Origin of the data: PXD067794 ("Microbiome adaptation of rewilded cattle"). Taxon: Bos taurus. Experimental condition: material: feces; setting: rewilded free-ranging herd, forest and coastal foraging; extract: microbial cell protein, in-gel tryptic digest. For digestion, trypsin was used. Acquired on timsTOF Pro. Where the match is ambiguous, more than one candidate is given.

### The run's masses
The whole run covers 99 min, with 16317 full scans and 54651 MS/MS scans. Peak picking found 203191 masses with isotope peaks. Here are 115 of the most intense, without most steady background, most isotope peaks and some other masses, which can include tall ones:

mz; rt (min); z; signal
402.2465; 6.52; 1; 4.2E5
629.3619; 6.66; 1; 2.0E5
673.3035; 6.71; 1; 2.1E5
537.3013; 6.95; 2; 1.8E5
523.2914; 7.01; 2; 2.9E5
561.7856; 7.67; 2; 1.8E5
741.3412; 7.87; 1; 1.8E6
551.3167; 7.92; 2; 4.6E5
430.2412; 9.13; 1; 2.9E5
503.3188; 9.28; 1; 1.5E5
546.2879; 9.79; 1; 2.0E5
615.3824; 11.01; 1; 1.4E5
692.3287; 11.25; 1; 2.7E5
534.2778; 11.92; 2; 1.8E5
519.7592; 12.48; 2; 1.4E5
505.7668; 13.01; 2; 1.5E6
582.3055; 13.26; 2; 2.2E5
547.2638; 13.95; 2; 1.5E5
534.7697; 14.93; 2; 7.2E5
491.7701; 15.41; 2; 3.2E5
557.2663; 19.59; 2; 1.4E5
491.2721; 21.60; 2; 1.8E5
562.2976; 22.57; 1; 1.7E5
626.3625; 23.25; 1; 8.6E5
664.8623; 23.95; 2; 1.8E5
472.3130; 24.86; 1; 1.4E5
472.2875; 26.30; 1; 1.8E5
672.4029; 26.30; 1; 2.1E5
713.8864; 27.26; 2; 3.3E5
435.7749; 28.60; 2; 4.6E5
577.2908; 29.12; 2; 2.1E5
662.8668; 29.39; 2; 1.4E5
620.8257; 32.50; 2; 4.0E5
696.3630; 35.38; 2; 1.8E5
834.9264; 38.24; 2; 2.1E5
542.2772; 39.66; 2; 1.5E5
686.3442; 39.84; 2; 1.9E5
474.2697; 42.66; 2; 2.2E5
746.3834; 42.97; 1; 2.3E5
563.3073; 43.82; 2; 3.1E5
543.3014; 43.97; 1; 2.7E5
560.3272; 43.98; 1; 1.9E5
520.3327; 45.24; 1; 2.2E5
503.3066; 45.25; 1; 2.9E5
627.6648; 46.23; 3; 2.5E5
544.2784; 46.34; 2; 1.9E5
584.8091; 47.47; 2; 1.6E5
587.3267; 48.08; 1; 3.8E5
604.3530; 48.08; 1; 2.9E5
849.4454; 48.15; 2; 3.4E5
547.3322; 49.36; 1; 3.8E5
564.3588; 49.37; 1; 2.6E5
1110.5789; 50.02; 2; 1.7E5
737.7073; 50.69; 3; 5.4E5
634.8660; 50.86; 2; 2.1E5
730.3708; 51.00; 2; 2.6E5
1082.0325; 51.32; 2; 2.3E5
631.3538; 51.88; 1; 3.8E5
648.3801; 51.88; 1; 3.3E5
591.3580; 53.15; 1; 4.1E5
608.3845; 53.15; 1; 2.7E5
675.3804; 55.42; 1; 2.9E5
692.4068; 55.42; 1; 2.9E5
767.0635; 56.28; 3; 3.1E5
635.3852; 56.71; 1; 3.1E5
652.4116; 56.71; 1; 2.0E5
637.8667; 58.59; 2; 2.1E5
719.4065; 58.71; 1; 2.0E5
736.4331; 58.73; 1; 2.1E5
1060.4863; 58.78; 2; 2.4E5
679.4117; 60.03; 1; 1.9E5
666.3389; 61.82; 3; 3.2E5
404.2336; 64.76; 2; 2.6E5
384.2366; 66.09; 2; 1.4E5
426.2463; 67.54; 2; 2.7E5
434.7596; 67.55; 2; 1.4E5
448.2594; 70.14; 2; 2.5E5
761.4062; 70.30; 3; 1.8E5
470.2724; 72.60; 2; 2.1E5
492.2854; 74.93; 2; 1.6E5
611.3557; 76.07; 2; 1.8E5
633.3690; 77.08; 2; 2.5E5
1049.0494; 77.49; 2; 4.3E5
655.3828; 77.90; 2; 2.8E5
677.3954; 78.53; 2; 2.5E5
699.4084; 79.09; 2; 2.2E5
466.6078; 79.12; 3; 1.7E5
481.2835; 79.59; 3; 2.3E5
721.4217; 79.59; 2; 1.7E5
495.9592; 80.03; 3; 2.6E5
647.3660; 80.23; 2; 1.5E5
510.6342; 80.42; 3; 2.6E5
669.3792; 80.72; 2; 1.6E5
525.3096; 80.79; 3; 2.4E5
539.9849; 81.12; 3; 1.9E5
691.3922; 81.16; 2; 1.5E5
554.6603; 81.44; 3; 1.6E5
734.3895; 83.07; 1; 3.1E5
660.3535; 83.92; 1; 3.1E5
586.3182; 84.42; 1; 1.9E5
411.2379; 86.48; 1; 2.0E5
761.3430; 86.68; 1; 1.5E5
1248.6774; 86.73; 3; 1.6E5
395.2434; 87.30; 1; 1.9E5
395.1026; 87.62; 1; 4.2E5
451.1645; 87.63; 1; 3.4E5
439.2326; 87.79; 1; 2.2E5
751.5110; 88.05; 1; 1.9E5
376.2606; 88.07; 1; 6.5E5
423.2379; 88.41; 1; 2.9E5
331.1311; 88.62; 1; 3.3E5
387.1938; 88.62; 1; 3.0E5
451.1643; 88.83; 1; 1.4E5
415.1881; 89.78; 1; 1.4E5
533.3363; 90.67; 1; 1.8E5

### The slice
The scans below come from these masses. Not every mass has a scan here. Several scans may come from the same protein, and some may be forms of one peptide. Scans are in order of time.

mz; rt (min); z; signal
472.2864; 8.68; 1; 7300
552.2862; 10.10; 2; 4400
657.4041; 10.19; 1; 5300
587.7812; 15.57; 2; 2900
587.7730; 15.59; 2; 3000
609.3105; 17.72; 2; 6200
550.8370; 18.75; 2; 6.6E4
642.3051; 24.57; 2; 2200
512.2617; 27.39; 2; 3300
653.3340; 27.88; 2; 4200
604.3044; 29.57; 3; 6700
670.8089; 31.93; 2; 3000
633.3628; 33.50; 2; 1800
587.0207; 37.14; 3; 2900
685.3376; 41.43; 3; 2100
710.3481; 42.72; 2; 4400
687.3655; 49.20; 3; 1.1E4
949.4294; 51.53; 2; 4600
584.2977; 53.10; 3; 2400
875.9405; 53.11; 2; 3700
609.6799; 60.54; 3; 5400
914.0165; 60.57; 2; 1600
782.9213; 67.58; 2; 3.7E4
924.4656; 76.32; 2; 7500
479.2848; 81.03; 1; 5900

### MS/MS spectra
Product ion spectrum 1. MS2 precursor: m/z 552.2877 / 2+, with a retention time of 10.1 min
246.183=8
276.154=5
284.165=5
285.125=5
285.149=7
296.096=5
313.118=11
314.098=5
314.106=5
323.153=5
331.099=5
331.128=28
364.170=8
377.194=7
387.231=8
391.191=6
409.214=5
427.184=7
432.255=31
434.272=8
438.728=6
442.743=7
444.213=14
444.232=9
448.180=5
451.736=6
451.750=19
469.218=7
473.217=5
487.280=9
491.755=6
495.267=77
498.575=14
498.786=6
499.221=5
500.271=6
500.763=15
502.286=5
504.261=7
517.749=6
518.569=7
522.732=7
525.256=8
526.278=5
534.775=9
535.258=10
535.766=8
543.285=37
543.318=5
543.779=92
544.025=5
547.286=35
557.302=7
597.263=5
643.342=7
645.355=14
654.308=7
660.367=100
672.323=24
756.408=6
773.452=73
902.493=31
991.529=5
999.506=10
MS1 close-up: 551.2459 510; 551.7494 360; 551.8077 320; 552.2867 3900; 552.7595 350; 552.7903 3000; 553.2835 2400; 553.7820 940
Ion assignments: y_2 +EK at 276.154, y_3 +R at 432.255, y_4 +D at 547.286, y_5 +L at 660.367, y_6 +L at 773.452, y_6++ at 387.231, y_7 +E at 902.493, y_7++ at 451.750, y_8++ +S at 495.267, b_3 +NSE at 331.128, b_4 +L at 444.213, b_5 +L at 557.302, b_6 +D at 672.323, y_5-NH3 at 643.342, y_7-H2O++ at 442.743, b_3-H2O at 313.118, b_3-NH3 at 314.098, b_4-NH3 at 427.184, b_6-H2O at 654.308, precursor-H2O++ at 543.285, precursor-NH3++ at 543.779
Sequences that fit:
1. NSELLDREK: 0.99

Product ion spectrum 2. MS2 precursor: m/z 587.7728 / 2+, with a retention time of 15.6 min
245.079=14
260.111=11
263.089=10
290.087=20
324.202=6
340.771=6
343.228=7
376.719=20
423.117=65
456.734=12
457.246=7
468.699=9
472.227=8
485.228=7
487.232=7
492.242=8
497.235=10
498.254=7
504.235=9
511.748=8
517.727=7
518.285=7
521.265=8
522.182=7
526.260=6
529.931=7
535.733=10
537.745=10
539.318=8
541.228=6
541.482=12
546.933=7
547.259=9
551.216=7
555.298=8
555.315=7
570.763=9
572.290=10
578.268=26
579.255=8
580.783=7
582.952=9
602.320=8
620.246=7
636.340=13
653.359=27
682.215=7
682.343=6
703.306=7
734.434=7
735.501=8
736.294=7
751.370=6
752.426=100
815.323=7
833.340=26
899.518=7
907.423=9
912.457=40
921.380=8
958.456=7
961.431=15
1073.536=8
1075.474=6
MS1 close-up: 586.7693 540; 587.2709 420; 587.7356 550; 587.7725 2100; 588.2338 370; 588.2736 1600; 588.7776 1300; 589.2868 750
Ion assignments: y_2 +ED at 263.089, y_3 +C(cam) at 423.117, y_4 +V at 522.182, y_6 +DV at 736.294, y_7 +P at 833.340, y_8 +K at 961.431, y_9 +N at 1075.474, b_6 at 653.359, b_7 +V at 752.426, b_7++ at 376.719, b_8 +C(cam) at 912.457, b_8++ at 456.734, b_9++ +E at 521.265, y_2-H2O at 245.079, y_7-H2O at 815.323, b_3-H2O at 324.202, b_6-NH3 at 636.340, b_7-H2O at 734.434, precursor-NH3++ at 579.255
Sequences that fit:
1. VNKPDVVC(cam)ED: 0.99

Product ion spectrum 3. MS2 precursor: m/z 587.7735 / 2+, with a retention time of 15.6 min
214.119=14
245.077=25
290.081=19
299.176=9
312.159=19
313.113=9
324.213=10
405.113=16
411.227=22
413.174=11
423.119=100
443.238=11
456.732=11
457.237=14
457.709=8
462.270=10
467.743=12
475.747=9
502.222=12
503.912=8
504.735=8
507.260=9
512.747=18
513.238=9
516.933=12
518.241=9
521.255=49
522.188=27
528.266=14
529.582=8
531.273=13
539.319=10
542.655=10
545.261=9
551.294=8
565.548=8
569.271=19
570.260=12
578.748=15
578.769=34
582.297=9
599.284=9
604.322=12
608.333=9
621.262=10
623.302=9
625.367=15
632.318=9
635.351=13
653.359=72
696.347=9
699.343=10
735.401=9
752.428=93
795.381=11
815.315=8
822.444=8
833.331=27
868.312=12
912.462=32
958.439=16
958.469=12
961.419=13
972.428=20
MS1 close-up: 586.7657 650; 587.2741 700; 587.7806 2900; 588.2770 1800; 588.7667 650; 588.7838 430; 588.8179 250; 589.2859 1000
The same precursor as scan 2 and at about the same time. Shared peaks include that scan's b_7, b_8, b_8++, b_9++, y_3, y_4, y_7 and y_8.
Ion assignments: y_3 +C(cam)ED at 423.119, y_4 +V at 522.188, y_5 +V at 621.262, y_7 +PD at 833.331, y_8 +K at 961.419, b_2 +VN at 214.119, b_6 at 653.359, b_7 +V at 752.428, b_8 +C(cam) at 912.462, b_8++ at 456.732, b_9++ +E at 521.255, y_2-H2O at 245.077, y_3-H2O at 405.113, y_7-H2O at 815.315, b_6-H2O at 635.351, b_7-NH3 at 735.401, b_9-NH3++ at 512.747, a_6 at 625.367, precursor-H2O++ at 578.769, int. C(cam)E at 290.081, int. PDVV at 411.227
Sequences that fit:
1. VNKPDVVC(cam)ED: 0.99

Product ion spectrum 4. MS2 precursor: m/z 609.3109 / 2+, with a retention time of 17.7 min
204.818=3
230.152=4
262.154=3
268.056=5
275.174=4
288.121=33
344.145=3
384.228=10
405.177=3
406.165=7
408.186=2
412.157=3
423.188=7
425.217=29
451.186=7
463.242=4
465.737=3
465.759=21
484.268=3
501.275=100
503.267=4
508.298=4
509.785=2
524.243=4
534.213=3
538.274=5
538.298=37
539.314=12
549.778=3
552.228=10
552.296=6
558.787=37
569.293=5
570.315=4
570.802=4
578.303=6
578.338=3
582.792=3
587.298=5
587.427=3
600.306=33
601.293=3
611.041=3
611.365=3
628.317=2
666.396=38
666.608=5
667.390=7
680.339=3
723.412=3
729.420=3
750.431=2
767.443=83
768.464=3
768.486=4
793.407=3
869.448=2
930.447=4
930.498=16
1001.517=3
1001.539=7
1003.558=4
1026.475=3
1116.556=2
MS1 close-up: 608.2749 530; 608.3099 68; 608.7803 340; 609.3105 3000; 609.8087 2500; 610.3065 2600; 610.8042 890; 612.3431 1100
Ion assignments: y_2 +SR at 262.154, y_3 +Y at 425.217, y_4 +I at 538.298, y_5 +K at 666.396, y_6 +T at 767.443, y_6++ at 384.228, y_7 +Y at 930.498, y_7++ at 465.759, y_8 +A at 1001.539, y_8++ at 501.275, y_9 +D at 1116.556, y_9++ at 558.787, b_3 +TDA at 288.121, b_4 +Y at 451.186, b_5 +T at 552.228, b_7 +KI at 793.407, y_3-NH3 at 408.186, y_9-H2O++ at 549.778, b_5-H2O at 534.213, b_9-NH3 at 1026.475, a_4 at 423.188, precursor-H2O++ at 600.306, int. TK at 230.152
Sequences that fit:
1. TDAYTKIYSR: 0.99

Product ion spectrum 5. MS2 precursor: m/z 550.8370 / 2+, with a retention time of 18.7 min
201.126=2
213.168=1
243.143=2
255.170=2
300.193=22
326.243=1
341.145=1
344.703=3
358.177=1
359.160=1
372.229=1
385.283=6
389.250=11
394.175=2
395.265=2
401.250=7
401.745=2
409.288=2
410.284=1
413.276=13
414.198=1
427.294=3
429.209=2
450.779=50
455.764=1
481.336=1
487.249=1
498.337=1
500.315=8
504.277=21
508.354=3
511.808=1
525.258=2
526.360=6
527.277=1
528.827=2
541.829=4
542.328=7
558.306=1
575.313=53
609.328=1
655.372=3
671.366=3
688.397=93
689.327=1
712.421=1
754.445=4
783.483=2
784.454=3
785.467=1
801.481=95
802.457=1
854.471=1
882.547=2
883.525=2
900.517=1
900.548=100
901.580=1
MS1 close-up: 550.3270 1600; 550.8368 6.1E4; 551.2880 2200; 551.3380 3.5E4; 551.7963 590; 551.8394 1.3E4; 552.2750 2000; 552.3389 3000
Ion assignments: y_3 +NKK at 389.250, y_4 +D at 504.277, y_5 +A at 575.313, y_6 +L at 688.397, y_6++ at 344.703, y_7 +L at 801.481, y_7++ at 401.250, y_8 +V at 900.548, y_8++ at 450.779, y_9++ +V at 500.315, b_2 +TV at 201.126, b_3 +V at 300.193, b_4 +L at 413.276, b_5 +L at 526.360, b_7 +AD at 712.421, y_3-NH3 at 372.229, y_4-NH3 at 487.249, y_6-NH3 at 671.366, y_7-H2O at 783.483, y_7-NH3 at 784.454, y_8-H2O at 882.547, y_8-NH3 at 883.525, b_4-H2O at 395.265, b_5-H2O at 508.354, a_4 at 385.283, precursor-H2O++ at 541.829, precursor-NH3++ at 542.328, int. NK at 243.143, int. VLL at 326.243, int. LADN at 414.198, int. ADNK at 429.209
Sequences that fit:
1. TVVLLADNKK: 0.99

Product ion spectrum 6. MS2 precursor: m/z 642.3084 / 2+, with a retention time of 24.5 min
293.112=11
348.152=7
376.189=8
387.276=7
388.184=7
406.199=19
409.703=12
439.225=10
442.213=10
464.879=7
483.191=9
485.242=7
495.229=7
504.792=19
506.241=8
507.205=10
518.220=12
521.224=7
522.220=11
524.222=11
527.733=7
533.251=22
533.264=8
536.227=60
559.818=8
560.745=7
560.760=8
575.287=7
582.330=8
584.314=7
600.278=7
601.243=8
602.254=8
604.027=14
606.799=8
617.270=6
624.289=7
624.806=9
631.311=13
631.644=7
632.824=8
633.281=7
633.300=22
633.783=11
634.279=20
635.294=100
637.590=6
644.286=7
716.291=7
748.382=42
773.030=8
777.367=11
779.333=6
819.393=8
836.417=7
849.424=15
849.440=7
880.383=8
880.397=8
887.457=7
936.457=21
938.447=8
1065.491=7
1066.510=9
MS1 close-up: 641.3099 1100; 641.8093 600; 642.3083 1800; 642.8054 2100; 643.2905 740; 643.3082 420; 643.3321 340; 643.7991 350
Ion assignments: y_3 +NSR at 376.189, y_5 +VC(cam) at 635.294, y_7 +TI at 849.424, y_8 +S at 936.457, y_9 +E at 1065.491, y_9++ at 533.251, b_3 +FAE at 348.152, b_5 +ST at 536.227, b_7 +IV at 748.382, y_5-H2O at 617.270, b_5-H2O at 518.220, b_6-H2O at 631.311, precursor-H2O++ at 633.300, precursor-NH3++ at 633.783
Sequences that fit:
1. FAESTIVC(cam)NSR: 0.99

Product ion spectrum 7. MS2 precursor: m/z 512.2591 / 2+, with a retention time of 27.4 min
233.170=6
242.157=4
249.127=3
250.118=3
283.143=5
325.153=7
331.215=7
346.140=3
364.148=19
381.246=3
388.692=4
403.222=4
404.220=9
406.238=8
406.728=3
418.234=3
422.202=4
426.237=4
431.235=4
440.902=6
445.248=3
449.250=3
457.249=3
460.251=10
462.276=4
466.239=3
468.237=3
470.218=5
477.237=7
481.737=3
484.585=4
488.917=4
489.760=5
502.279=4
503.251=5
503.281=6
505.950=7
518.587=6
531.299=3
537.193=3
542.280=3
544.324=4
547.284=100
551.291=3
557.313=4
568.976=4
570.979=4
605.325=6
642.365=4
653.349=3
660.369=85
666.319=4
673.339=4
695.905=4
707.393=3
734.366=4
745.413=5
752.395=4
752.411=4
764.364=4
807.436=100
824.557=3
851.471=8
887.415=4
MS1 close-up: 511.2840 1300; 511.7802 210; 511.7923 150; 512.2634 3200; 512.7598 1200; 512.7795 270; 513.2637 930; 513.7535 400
Ion assignments: y_3 +GVR at 331.215, y_4 +E at 460.251, y_5 +S at 547.284, y_6 +L at 660.369, y_7 +F at 807.436, y_7++ at 404.220, b_3 +SEF at 364.148, b_4 +L at 477.237, y_6-H2O at 642.365, b_3-H2O at 346.140, precursor-H2O++ at 503.251
Sequences that fit:
1. SEFLSEGVR: 0.99

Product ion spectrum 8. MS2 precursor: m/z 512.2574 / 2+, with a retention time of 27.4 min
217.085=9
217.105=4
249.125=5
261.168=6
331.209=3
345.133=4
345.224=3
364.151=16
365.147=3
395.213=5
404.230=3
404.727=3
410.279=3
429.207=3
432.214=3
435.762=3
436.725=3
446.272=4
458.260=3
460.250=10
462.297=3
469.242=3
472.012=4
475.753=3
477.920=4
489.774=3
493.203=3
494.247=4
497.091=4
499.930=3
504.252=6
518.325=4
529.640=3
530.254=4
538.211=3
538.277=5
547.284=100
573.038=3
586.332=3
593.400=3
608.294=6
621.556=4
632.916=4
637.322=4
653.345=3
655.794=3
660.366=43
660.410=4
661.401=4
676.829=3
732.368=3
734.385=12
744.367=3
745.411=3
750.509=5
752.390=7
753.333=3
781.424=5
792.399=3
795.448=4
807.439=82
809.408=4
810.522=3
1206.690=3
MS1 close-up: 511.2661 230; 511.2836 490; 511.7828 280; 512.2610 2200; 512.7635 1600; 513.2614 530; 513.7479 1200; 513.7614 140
Same precursor as scan 7 and at about the same time. Shared peaks include scan 7's b_3, y_3, y_4, y_5, y_6 and y_7.
Ion assignments: y_3 +GVR at 331.209, y_4 +E at 460.250, y_5 +S at 547.284, y_6 +L at 660.366, y_7 +F at 807.439, b_2 +SE at 217.085, b_3 +F at 364.151, y_5-NH3 at 530.254, y_7-H2O++ at 395.213
Sequences that fit:
1. SEFLSEGVR: 0.99

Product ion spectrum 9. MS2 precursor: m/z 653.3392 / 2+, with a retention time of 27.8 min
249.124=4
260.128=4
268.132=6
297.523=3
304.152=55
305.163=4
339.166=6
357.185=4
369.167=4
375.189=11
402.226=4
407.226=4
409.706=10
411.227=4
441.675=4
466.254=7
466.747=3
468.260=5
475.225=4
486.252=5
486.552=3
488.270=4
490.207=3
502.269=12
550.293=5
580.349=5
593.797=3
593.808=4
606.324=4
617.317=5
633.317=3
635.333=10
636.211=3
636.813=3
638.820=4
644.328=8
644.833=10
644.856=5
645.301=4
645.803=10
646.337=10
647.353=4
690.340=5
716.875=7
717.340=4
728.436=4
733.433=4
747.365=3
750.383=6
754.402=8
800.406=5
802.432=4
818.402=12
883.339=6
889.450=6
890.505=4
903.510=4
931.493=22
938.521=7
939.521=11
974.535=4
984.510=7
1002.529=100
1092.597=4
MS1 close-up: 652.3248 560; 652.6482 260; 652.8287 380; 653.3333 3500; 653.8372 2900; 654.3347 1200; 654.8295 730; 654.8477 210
Ion assignments: y_3 +PST at 304.152, y_4 +A at 375.189, y_5 +L at 488.270, b_6 at 747.365, b_7 +A at 818.402, b_7++ at 409.706, b_8 +L at 931.493, b_8++ at 466.254, b_9 +A at 1002.529, b_10++ +P at 550.293, b_11++ +S at 593.808, b_7-CH4SO at 754.402, b_7-H2O at 800.406, b_9-H2O at 984.510, a_9 at 974.535, precursor-H2O++ at 644.328, precursor-NH3++ at 644.833
Sequences that fit:
1. M(ox)QKEITALAPST: 0.99

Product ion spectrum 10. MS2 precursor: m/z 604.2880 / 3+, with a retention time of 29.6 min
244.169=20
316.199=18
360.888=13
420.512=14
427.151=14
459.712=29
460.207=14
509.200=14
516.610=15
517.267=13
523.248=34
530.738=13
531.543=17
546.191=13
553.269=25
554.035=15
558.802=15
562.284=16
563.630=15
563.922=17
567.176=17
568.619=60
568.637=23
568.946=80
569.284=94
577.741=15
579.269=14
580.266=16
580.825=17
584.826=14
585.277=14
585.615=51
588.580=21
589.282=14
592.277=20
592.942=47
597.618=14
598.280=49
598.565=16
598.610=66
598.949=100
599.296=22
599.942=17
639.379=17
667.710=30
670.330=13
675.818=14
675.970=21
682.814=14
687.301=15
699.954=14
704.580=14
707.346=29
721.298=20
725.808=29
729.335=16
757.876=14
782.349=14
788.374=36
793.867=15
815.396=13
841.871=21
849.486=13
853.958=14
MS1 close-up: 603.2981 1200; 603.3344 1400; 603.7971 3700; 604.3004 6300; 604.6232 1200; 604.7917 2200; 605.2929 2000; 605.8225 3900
Ion assignments: none made
Sequences that fit: unidentified

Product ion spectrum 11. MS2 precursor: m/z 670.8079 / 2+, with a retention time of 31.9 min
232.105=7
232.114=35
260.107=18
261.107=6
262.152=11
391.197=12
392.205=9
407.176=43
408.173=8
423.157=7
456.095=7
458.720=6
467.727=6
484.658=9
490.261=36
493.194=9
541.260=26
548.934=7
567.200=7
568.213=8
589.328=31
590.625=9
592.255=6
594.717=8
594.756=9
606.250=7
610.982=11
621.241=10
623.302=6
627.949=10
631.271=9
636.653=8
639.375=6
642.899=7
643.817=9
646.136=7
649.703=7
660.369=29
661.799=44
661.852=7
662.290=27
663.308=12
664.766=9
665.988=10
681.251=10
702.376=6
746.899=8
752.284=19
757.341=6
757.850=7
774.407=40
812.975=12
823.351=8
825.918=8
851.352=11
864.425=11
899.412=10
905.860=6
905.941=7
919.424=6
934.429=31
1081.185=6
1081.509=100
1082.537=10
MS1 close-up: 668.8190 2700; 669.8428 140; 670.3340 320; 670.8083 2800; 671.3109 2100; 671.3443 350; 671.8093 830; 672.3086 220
Ion assignments: y_2 +SR at 262.152, y_3 +E at 391.197, y_4 +V at 490.261, y_5 +V at 589.328, y_6 +A at 660.369, y_7 +N at 774.407, y_8 +C(cam) at 934.429, y_8++ at 467.727, y_9 +F at 1081.509, y_9++ at 541.260, b_2 +C(cam)V at 260.107, b_3 +F at 407.176, b_4 +C(cam) at 567.200, b_5 +N at 681.251, b_6 +A at 752.284, b_7 +V at 851.352, y_8-H2O++ at 458.720, a_2 at 232.114, precursor-H2O++ at 661.799, precursor-NH3++ at 662.290
Sequences that fit:
1. C(cam)VFC(cam)NAVVESR: 0.99

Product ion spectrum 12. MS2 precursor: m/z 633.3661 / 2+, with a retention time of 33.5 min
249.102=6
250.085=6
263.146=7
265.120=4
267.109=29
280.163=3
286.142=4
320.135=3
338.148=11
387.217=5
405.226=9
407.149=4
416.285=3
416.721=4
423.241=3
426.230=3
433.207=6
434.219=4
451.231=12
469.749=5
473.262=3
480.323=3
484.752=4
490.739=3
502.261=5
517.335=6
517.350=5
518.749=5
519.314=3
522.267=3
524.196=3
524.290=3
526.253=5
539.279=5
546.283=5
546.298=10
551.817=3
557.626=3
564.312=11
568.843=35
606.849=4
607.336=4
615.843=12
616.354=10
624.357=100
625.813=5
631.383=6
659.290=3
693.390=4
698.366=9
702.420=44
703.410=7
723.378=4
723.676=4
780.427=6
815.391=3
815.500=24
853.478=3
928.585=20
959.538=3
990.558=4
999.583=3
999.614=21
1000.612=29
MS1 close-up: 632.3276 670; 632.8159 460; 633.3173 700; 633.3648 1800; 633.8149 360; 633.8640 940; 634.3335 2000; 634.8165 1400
Ion assignments: y_4 at 416.285, y_5 +T at 517.335, y_6 +N at 631.383, y_7 +A at 702.420, y_8 +L at 815.500, y_9 +L at 928.585, y_10 +A at 999.614, y_11++ +H at 568.843, b_2 +EH at 267.109, b_3 +A at 338.148, b_4 +L at 451.231, b_5 +L at 564.312, b_2-H2O at 249.102, b_3-H2O at 320.135, b_5-H2O at 546.298, b_8-H2O++ at 416.721, b_9-H2O++ at 473.262, b_10-NH3++ at 502.261, precursor-H2O++ at 624.357
Sequences that fit:
1. EHALLANTLGVK: 0.75

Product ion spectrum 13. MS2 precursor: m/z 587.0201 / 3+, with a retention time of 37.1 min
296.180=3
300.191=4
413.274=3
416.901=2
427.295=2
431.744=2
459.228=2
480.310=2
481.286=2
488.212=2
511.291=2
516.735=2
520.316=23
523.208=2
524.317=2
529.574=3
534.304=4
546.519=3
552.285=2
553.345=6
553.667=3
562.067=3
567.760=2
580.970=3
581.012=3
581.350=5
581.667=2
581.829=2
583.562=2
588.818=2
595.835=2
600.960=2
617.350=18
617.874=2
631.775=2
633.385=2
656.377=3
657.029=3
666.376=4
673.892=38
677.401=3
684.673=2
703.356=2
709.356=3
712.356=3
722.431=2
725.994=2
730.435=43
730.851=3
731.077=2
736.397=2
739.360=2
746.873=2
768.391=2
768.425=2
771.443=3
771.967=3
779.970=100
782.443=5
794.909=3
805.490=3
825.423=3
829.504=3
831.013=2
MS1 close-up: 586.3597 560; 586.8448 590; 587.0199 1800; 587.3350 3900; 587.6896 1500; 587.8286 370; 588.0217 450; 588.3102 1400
Against scan 5, this peptide measures about 658.38 Da heavier. The peaks in common include that scan's b_3 and b_4. Shifted by that mass, divided by the ion's charge: that scan's y_6++ to 673.892 (y_12++ here), y_7++ to 730.435 (y_13++ here), y_8++ to 779.970 (y_14++ here), y_9++ to 829.504 (y_15++ here).
Ion assignments: y_6 at 677.401, y_7 +K at 805.490, y_9++ +NK at 524.317, y_10++ +D at 581.829, y_11++ +A at 617.350, y_12++ +L at 673.892, y_13++ +L at 730.435, y_14++ +V at 779.970, y_14+++ at 520.316, y_15++ +V at 829.504, b_3 +TVV at 300.191, b_4 +L at 413.274, precursor-H2O+++ at 581.012, precursor-NH3+++ at 581.350
Sequences that fit:
1. TVVLLADNKKNVVAFK: 0.99

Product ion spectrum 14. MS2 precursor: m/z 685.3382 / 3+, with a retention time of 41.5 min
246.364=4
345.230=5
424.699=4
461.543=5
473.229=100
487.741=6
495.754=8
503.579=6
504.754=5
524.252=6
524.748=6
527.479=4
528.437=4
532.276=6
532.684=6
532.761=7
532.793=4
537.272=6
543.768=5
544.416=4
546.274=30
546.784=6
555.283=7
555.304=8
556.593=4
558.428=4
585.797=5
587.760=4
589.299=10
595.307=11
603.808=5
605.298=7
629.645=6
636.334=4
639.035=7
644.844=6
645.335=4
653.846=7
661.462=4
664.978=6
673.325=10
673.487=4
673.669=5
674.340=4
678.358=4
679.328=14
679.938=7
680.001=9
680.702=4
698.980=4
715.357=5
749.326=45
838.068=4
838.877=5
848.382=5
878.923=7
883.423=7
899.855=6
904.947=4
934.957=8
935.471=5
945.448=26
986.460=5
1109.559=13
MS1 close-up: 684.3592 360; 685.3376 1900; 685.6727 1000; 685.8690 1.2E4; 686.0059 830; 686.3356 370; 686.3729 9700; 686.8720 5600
Ion assignments: y_3 +IGR at 345.230, y_5 +ED at 589.299, y_6 +C(cam) at 749.326, y_7 +V at 848.382, y_7++ at 424.699, y_8 +P at 945.448, y_8++ at 473.229, y_17++ at 934.957, b_10++ at 504.754, b_11 +T at 1109.559, b_11++ at 555.283, b_12++ +P at 603.808, b_6-NH3 at 605.298, b_10-H2O++ at 495.754, b_11-H2O++ at 546.274, b_12-NH3++ at 595.307, precursor-H2O+++ at 679.328
Sequences that fit:
1. NALVSHLDGTTPVC(cam)EDIGR: 0.90

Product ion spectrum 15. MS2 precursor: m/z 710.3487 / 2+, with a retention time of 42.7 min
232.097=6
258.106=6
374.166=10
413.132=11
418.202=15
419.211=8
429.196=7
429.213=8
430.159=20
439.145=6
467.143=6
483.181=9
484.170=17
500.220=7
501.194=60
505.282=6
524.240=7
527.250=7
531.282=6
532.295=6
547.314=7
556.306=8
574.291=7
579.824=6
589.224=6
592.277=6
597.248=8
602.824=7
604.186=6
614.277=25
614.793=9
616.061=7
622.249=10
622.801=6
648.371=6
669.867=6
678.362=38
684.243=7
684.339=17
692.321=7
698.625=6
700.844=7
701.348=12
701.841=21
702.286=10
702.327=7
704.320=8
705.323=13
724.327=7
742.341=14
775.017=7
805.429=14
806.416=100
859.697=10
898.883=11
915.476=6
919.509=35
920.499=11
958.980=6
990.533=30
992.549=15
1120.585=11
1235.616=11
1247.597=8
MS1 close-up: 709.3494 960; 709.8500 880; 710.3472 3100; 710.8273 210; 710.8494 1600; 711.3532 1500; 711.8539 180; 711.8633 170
Ion assignments: y_3 +NER at 418.202, y_4 +I at 531.282, y_5 +F at 678.362, y_6 +Q at 806.416, y_7 +I at 919.509, y_8 +A at 990.533, b_4 at 430.159, b_5 +A at 501.194, b_6 +I at 614.277, b_7 +Q at 742.341, b_4-NH3 at 413.132, b_5-H2O at 483.181, b_5-NH3 at 484.170, b_6-NH3 at 597.248, b_7-H2O at 724.327, precursor-H2O++ at 701.348, precursor-NH3++ at 701.841, int. DEAI at 429.196
Sequences that fit:
1. NADEAIQFINER: 0.99

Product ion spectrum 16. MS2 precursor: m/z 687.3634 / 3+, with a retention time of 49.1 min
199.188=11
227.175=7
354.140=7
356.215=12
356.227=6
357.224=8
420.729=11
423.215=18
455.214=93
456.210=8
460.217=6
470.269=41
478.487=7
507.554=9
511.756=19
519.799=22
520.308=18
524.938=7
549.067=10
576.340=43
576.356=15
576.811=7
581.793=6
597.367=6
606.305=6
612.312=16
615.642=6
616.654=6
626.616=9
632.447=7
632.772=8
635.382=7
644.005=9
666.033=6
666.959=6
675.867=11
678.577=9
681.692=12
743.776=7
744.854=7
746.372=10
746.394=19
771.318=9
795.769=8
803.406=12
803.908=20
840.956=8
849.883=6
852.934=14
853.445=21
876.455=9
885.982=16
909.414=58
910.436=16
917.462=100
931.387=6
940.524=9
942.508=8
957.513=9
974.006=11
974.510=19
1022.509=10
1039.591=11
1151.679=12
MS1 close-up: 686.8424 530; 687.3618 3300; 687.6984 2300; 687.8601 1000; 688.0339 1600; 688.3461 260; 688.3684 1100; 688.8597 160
Ion assignments: y_7 at 909.414, y_7++ at 455.214, y_8 +L at 1022.509, y_8++ at 511.756, y_13++ at 803.406, y_14++ +V at 852.934, y_15++ +E at 917.462, y_16++ +L at 974.006, b_2 +LL at 227.175, b_3 +E at 356.215, b_7++ at 420.729, b_8++ +V at 470.269, b_9++ +V at 519.799, b_10 +L at 1151.679, b_10++ at 576.340, y_7-CH4SO++ at 423.215, precursor-CH4SO+++ at 666.033, precursor-NH3+++ at 681.692, y_13++ isotope at 803.908, y_16++ isotope at 974.510
Sequences that fit:
1. LLEVDNRVVLPM(ox)EM(ox)TIR: 0.99

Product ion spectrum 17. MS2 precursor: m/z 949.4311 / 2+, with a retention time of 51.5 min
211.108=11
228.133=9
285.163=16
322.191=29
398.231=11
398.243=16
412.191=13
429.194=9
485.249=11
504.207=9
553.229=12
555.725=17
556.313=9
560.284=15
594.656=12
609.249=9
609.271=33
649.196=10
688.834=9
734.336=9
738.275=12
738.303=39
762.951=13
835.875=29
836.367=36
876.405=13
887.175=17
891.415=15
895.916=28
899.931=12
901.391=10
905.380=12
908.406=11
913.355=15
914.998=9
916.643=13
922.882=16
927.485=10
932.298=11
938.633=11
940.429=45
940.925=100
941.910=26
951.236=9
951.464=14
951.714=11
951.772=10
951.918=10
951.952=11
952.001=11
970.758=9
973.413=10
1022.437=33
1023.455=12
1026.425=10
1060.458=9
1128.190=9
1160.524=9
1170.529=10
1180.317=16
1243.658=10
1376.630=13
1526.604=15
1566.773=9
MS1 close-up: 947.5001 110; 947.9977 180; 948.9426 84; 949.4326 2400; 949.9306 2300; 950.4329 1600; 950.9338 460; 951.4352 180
Ion assignments: y_2 +FR at 322.191, y_5 +GDD at 609.271, y_6 +E at 738.303, y_8 +GL at 908.406, y_9 +N at 1022.437, y_15++ at 835.875, b_2 +VQ at 228.133, b_4 +GL at 398.243, b_8 at 876.405, b_2-NH3 at 211.108, b_9-NH3 at 973.413, precursor-H2O++ at 940.429, precursor-NH3++ at 940.925
Sequences that fit:
1. VQGLC(cam)GNFNGLEGDDFR: 0.90

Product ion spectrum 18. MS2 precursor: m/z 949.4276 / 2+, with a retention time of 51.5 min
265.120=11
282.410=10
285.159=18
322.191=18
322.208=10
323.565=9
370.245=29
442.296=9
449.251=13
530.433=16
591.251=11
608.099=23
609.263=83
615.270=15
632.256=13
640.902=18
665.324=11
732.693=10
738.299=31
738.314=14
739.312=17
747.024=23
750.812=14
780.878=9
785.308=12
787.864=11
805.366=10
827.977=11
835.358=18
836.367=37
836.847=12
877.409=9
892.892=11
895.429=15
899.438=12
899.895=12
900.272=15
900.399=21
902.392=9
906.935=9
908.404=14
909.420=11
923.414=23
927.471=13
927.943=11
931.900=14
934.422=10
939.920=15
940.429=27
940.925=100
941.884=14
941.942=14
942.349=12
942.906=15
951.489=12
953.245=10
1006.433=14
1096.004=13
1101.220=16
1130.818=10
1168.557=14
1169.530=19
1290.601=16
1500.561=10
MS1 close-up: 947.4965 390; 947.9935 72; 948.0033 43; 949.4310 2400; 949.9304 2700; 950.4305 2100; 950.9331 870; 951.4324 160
Same precursor as scan 17 and at about the same time. Recurring here: that scan's y_2, y_5, y_6 and y_8.
Ion assignments: y_2 +FR at 322.191, y_5 +GDD at 609.263, y_6 +E at 738.299, y_8 +GL at 908.404, y_10 +FN at 1169.530, y_13++ +C(cam)GN at 750.812, y_16++ +QGL at 899.895, b_3 +VQG at 285.159, y_5-H2O at 591.251, precursor-H2O++ at 940.429, precursor-NH3++ at 940.925, y_16++ isotope at 900.399
Sequences that fit:
1. VQGLC(cam)GNFNGLEGDDFR: 0.99

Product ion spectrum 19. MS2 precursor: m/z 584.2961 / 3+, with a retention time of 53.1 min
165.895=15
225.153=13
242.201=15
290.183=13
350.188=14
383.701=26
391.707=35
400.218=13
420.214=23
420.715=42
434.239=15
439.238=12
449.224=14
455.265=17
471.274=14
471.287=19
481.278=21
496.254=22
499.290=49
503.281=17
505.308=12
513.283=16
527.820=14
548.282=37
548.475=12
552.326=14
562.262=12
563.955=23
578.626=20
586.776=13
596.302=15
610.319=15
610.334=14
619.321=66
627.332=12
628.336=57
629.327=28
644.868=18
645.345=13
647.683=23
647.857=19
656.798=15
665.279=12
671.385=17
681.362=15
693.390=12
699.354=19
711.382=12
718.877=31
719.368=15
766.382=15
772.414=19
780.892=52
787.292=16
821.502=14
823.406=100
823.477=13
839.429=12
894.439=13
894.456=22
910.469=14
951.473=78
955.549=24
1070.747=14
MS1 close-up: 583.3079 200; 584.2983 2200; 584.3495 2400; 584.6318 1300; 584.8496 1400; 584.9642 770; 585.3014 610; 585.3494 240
Ion assignments: y_3 +TWK at 434.239, y_4 +N at 548.282, y_5 +A at 619.321, y_6 +F at 766.382, y_6++ at 383.701, y_7 +G at 823.406, y_8 +A at 894.439, y_9 +G at 951.473, b_5 at 400.218, b_6 +V at 499.290, b_7 +E at 628.336, b_8 +A at 699.354, y_16-H2O++ at 780.892, b_6-H2O at 481.278, b_7-H2O at 610.319, b_8-H2O at 681.362, b_10-H2O at 839.429, b_11-H2O at 910.469, precursor-NH3+++ at 578.626
Sequences that fit:
1. TAGGLVEATGAGFANTWK: 0.99

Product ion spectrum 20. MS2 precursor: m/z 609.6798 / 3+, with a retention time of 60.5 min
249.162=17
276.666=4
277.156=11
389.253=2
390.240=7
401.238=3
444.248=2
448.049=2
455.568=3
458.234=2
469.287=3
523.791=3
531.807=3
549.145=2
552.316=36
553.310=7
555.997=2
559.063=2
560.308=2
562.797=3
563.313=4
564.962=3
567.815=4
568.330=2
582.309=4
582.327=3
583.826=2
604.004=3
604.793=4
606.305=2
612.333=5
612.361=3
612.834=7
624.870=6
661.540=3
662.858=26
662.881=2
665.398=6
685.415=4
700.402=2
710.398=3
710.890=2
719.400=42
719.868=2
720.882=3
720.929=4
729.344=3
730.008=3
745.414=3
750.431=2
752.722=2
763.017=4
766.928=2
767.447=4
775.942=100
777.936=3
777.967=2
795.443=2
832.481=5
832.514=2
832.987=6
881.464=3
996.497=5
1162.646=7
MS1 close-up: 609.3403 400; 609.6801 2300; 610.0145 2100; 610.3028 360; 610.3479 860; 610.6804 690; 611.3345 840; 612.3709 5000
Ion assignments: y_3 +LTR at 389.253, y_4 +Y at 552.316, y_4++ at 276.666, y_5 +I at 665.398, y_7 +DT at 881.464, y_8 +D at 996.497, y_9++ +K at 562.797, y_10++ +V at 612.333, y_11++ +T at 662.858, y_12++ +L at 719.400, y_13++ +L at 775.942, y_14++ +I at 832.481, b_2 +YI at 277.156, b_3 +L at 390.240, b_10 at 1162.646, y_12-H2O++ at 710.398, y_13-H2O++ at 766.928, b_6-H2O at 685.415, b_12-H2O++ at 710.890, a_2 at 249.162, precursor-NH3+++ at 604.004, int. TVKD at 444.248, y_10++ isotope at 612.834, y_14++ isotope at 832.987
Sequences that fit:
1. YILLTVKDDTIYLTR: 0.99

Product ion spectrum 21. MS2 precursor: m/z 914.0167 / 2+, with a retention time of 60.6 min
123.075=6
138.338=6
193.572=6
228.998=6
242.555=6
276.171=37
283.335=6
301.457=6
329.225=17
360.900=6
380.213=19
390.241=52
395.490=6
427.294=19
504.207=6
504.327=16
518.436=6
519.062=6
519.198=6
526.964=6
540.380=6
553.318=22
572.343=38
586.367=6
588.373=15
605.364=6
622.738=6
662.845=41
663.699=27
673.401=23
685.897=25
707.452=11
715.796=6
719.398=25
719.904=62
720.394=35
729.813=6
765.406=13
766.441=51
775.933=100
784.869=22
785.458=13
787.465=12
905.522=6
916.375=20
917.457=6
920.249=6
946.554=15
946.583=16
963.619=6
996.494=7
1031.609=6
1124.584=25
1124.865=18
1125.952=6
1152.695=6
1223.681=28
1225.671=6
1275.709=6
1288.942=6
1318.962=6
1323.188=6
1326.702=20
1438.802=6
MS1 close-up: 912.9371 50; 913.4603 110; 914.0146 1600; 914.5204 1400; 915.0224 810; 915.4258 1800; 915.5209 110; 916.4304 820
Same neutral mass as scan 20, at another charge and at about the same time. Recurring here: scan 20's b_3, y_8, y_11++, y_12++ and y_13++.
Ion assignments: y_2 +TR at 276.171, y_6 at 766.441, y_8 +DD at 996.494, y_9 +K at 1124.584, y_10 +V at 1223.681, y_11++ +T at 662.845, y_12++ +L at 719.398, y_13++ +L at 775.933, b_3 +YIL at 390.241, b_8 at 946.554, b_11 +DTI at 1275.709, b_12 +Y at 1438.802, b_12++ at 719.904, b_5-H2O at 586.367
Sequences that fit:
1. YILLTVKDDTIYLTR: 0.99

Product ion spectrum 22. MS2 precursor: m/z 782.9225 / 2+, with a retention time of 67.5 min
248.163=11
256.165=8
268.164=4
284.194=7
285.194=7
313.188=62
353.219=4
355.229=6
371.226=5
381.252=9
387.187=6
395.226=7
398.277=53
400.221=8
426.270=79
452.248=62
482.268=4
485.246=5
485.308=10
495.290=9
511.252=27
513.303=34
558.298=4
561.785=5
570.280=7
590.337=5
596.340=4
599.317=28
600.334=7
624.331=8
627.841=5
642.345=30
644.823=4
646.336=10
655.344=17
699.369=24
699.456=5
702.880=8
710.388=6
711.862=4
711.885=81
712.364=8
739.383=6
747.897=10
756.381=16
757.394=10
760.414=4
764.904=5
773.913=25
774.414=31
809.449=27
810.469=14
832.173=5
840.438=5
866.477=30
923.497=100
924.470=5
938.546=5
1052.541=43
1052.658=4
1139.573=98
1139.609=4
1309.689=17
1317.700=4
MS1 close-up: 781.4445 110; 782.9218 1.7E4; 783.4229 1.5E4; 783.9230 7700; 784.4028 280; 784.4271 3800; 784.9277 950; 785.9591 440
Ion assignments: y_7 at 739.383, b_8-NH3 at 809.449, precursor-H2O++ at 773.913, precursor-NH3++ at 774.414
Sequences that fit:
1. APRM(ox)VLAAAGGLEHR: 0.25
2. APRMVLAAAGGLEH(ox)R: 0.10
3. LPGSPRQAQATGAGPR as its M+1 isotope: 0.05

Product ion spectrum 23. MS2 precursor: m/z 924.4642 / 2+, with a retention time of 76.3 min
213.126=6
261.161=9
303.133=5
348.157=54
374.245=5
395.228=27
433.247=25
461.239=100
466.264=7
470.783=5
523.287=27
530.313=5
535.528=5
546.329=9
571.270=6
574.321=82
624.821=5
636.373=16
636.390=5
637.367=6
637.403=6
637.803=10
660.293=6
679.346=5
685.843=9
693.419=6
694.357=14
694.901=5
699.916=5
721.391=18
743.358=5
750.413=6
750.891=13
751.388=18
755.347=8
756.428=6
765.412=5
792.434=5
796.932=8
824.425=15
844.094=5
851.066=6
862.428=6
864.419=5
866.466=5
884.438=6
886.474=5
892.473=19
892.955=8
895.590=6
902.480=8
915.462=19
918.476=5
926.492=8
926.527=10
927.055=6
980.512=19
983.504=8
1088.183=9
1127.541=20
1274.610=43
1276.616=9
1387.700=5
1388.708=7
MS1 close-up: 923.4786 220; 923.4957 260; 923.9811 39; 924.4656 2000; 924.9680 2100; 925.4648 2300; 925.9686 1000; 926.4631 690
Ion assignments: y_3 +FTK at 395.228, y_4 +A at 466.264, y_5 +G at 523.287, y_6 +L at 636.373, y_7 +E at 765.412, y_8 +T at 866.466, y_9 +N at 980.512, y_10 +M(ox) at 1127.541, y_11 +F at 1274.610, y_11++ at 637.803, y_12 +I at 1387.700, y_12++ at 694.357, y_13++ +L at 750.891, y_14++ +F at 824.425, b_3 +AEF at 348.157, b_4 +L at 461.239, b_5 +I at 574.321, b_6 +F at 721.391, y_12-NH3++ at 685.843, b_8-CH4SO at 918.476, a_4 at 433.247, a_5 at 546.329, precursor-H2O++ at 915.462, int. FL at 261.161, int. FLI at 374.245, y_13++ isotope at 751.388, y_12 isotope at 1388.708
Sequences that fit:
1. AEFLIFM(ox)NTELGAFTK: 0.99

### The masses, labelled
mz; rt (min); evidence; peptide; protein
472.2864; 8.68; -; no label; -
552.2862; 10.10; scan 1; NSELLDREK; CDHR2
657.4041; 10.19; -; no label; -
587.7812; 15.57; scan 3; VNKPDVVC(cam)ED; MUC2
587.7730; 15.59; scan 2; VNKPDVVC(cam)ED; MUC2
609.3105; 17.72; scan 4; TDAYTKIYSR; MUC2
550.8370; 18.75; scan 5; TVVLLADNKK; MUC2
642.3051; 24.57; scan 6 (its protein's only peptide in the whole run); FAESTIVC(cam)NSR; LGALS2 (rests on one peptide)
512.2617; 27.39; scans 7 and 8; SEFLSEGVR; MUC2
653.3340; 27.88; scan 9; M(ox)QKEITALAPST; ACTG1 (or a close relative)
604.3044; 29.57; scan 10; no label; -
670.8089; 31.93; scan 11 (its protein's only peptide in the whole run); C(cam)VFC(cam)NAVVESR; Kazal-like domain-containing protein (A0A3Q1M1V3) (rests on one peptide)
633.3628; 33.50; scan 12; EHALLANTLGVK (uncertain); -
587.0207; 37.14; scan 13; TVVLLADNKKNVVAFK; MUC2
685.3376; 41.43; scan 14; NALVSHLDGTTPVC(cam)EDIGR; UQCRC1
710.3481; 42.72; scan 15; NADEAIQFINER; ALDH3A2
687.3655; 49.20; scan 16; LLEVDNRVVLPM(ox)EM(ox)TIR; MT-CO2
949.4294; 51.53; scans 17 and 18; VQGLC(cam)GNFNGLEGDDFR; MUC2
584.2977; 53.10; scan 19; TAGGLVEATGAGFANTWK; MUC2
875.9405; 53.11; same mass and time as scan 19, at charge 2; TAGGLVEATGAGFANTWK; MUC2
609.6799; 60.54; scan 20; YILLTVKDDTIYLTR; MUC2
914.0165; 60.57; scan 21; YILLTVKDDTIYLTR; MUC2
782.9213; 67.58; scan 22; APRM(ox)VLAAAGGLEHR (only a guess); UQCRC1, if the peptide is right
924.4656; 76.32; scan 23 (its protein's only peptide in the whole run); AEFLIFM(ox)NTELGAFTK; S100A11 (rests on one peptide)
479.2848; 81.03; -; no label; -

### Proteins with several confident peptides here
- Scans 2, 3, 4, 5, 7, 8, 13, 17, 18, 19, 20 and 21: 8 peptides of Mucin-2 (MUC2, F2FB40). These scans cover residues 127-141, 165-174, 213-221, 233-242, 479-494 and 557-591 of its 3266 residues.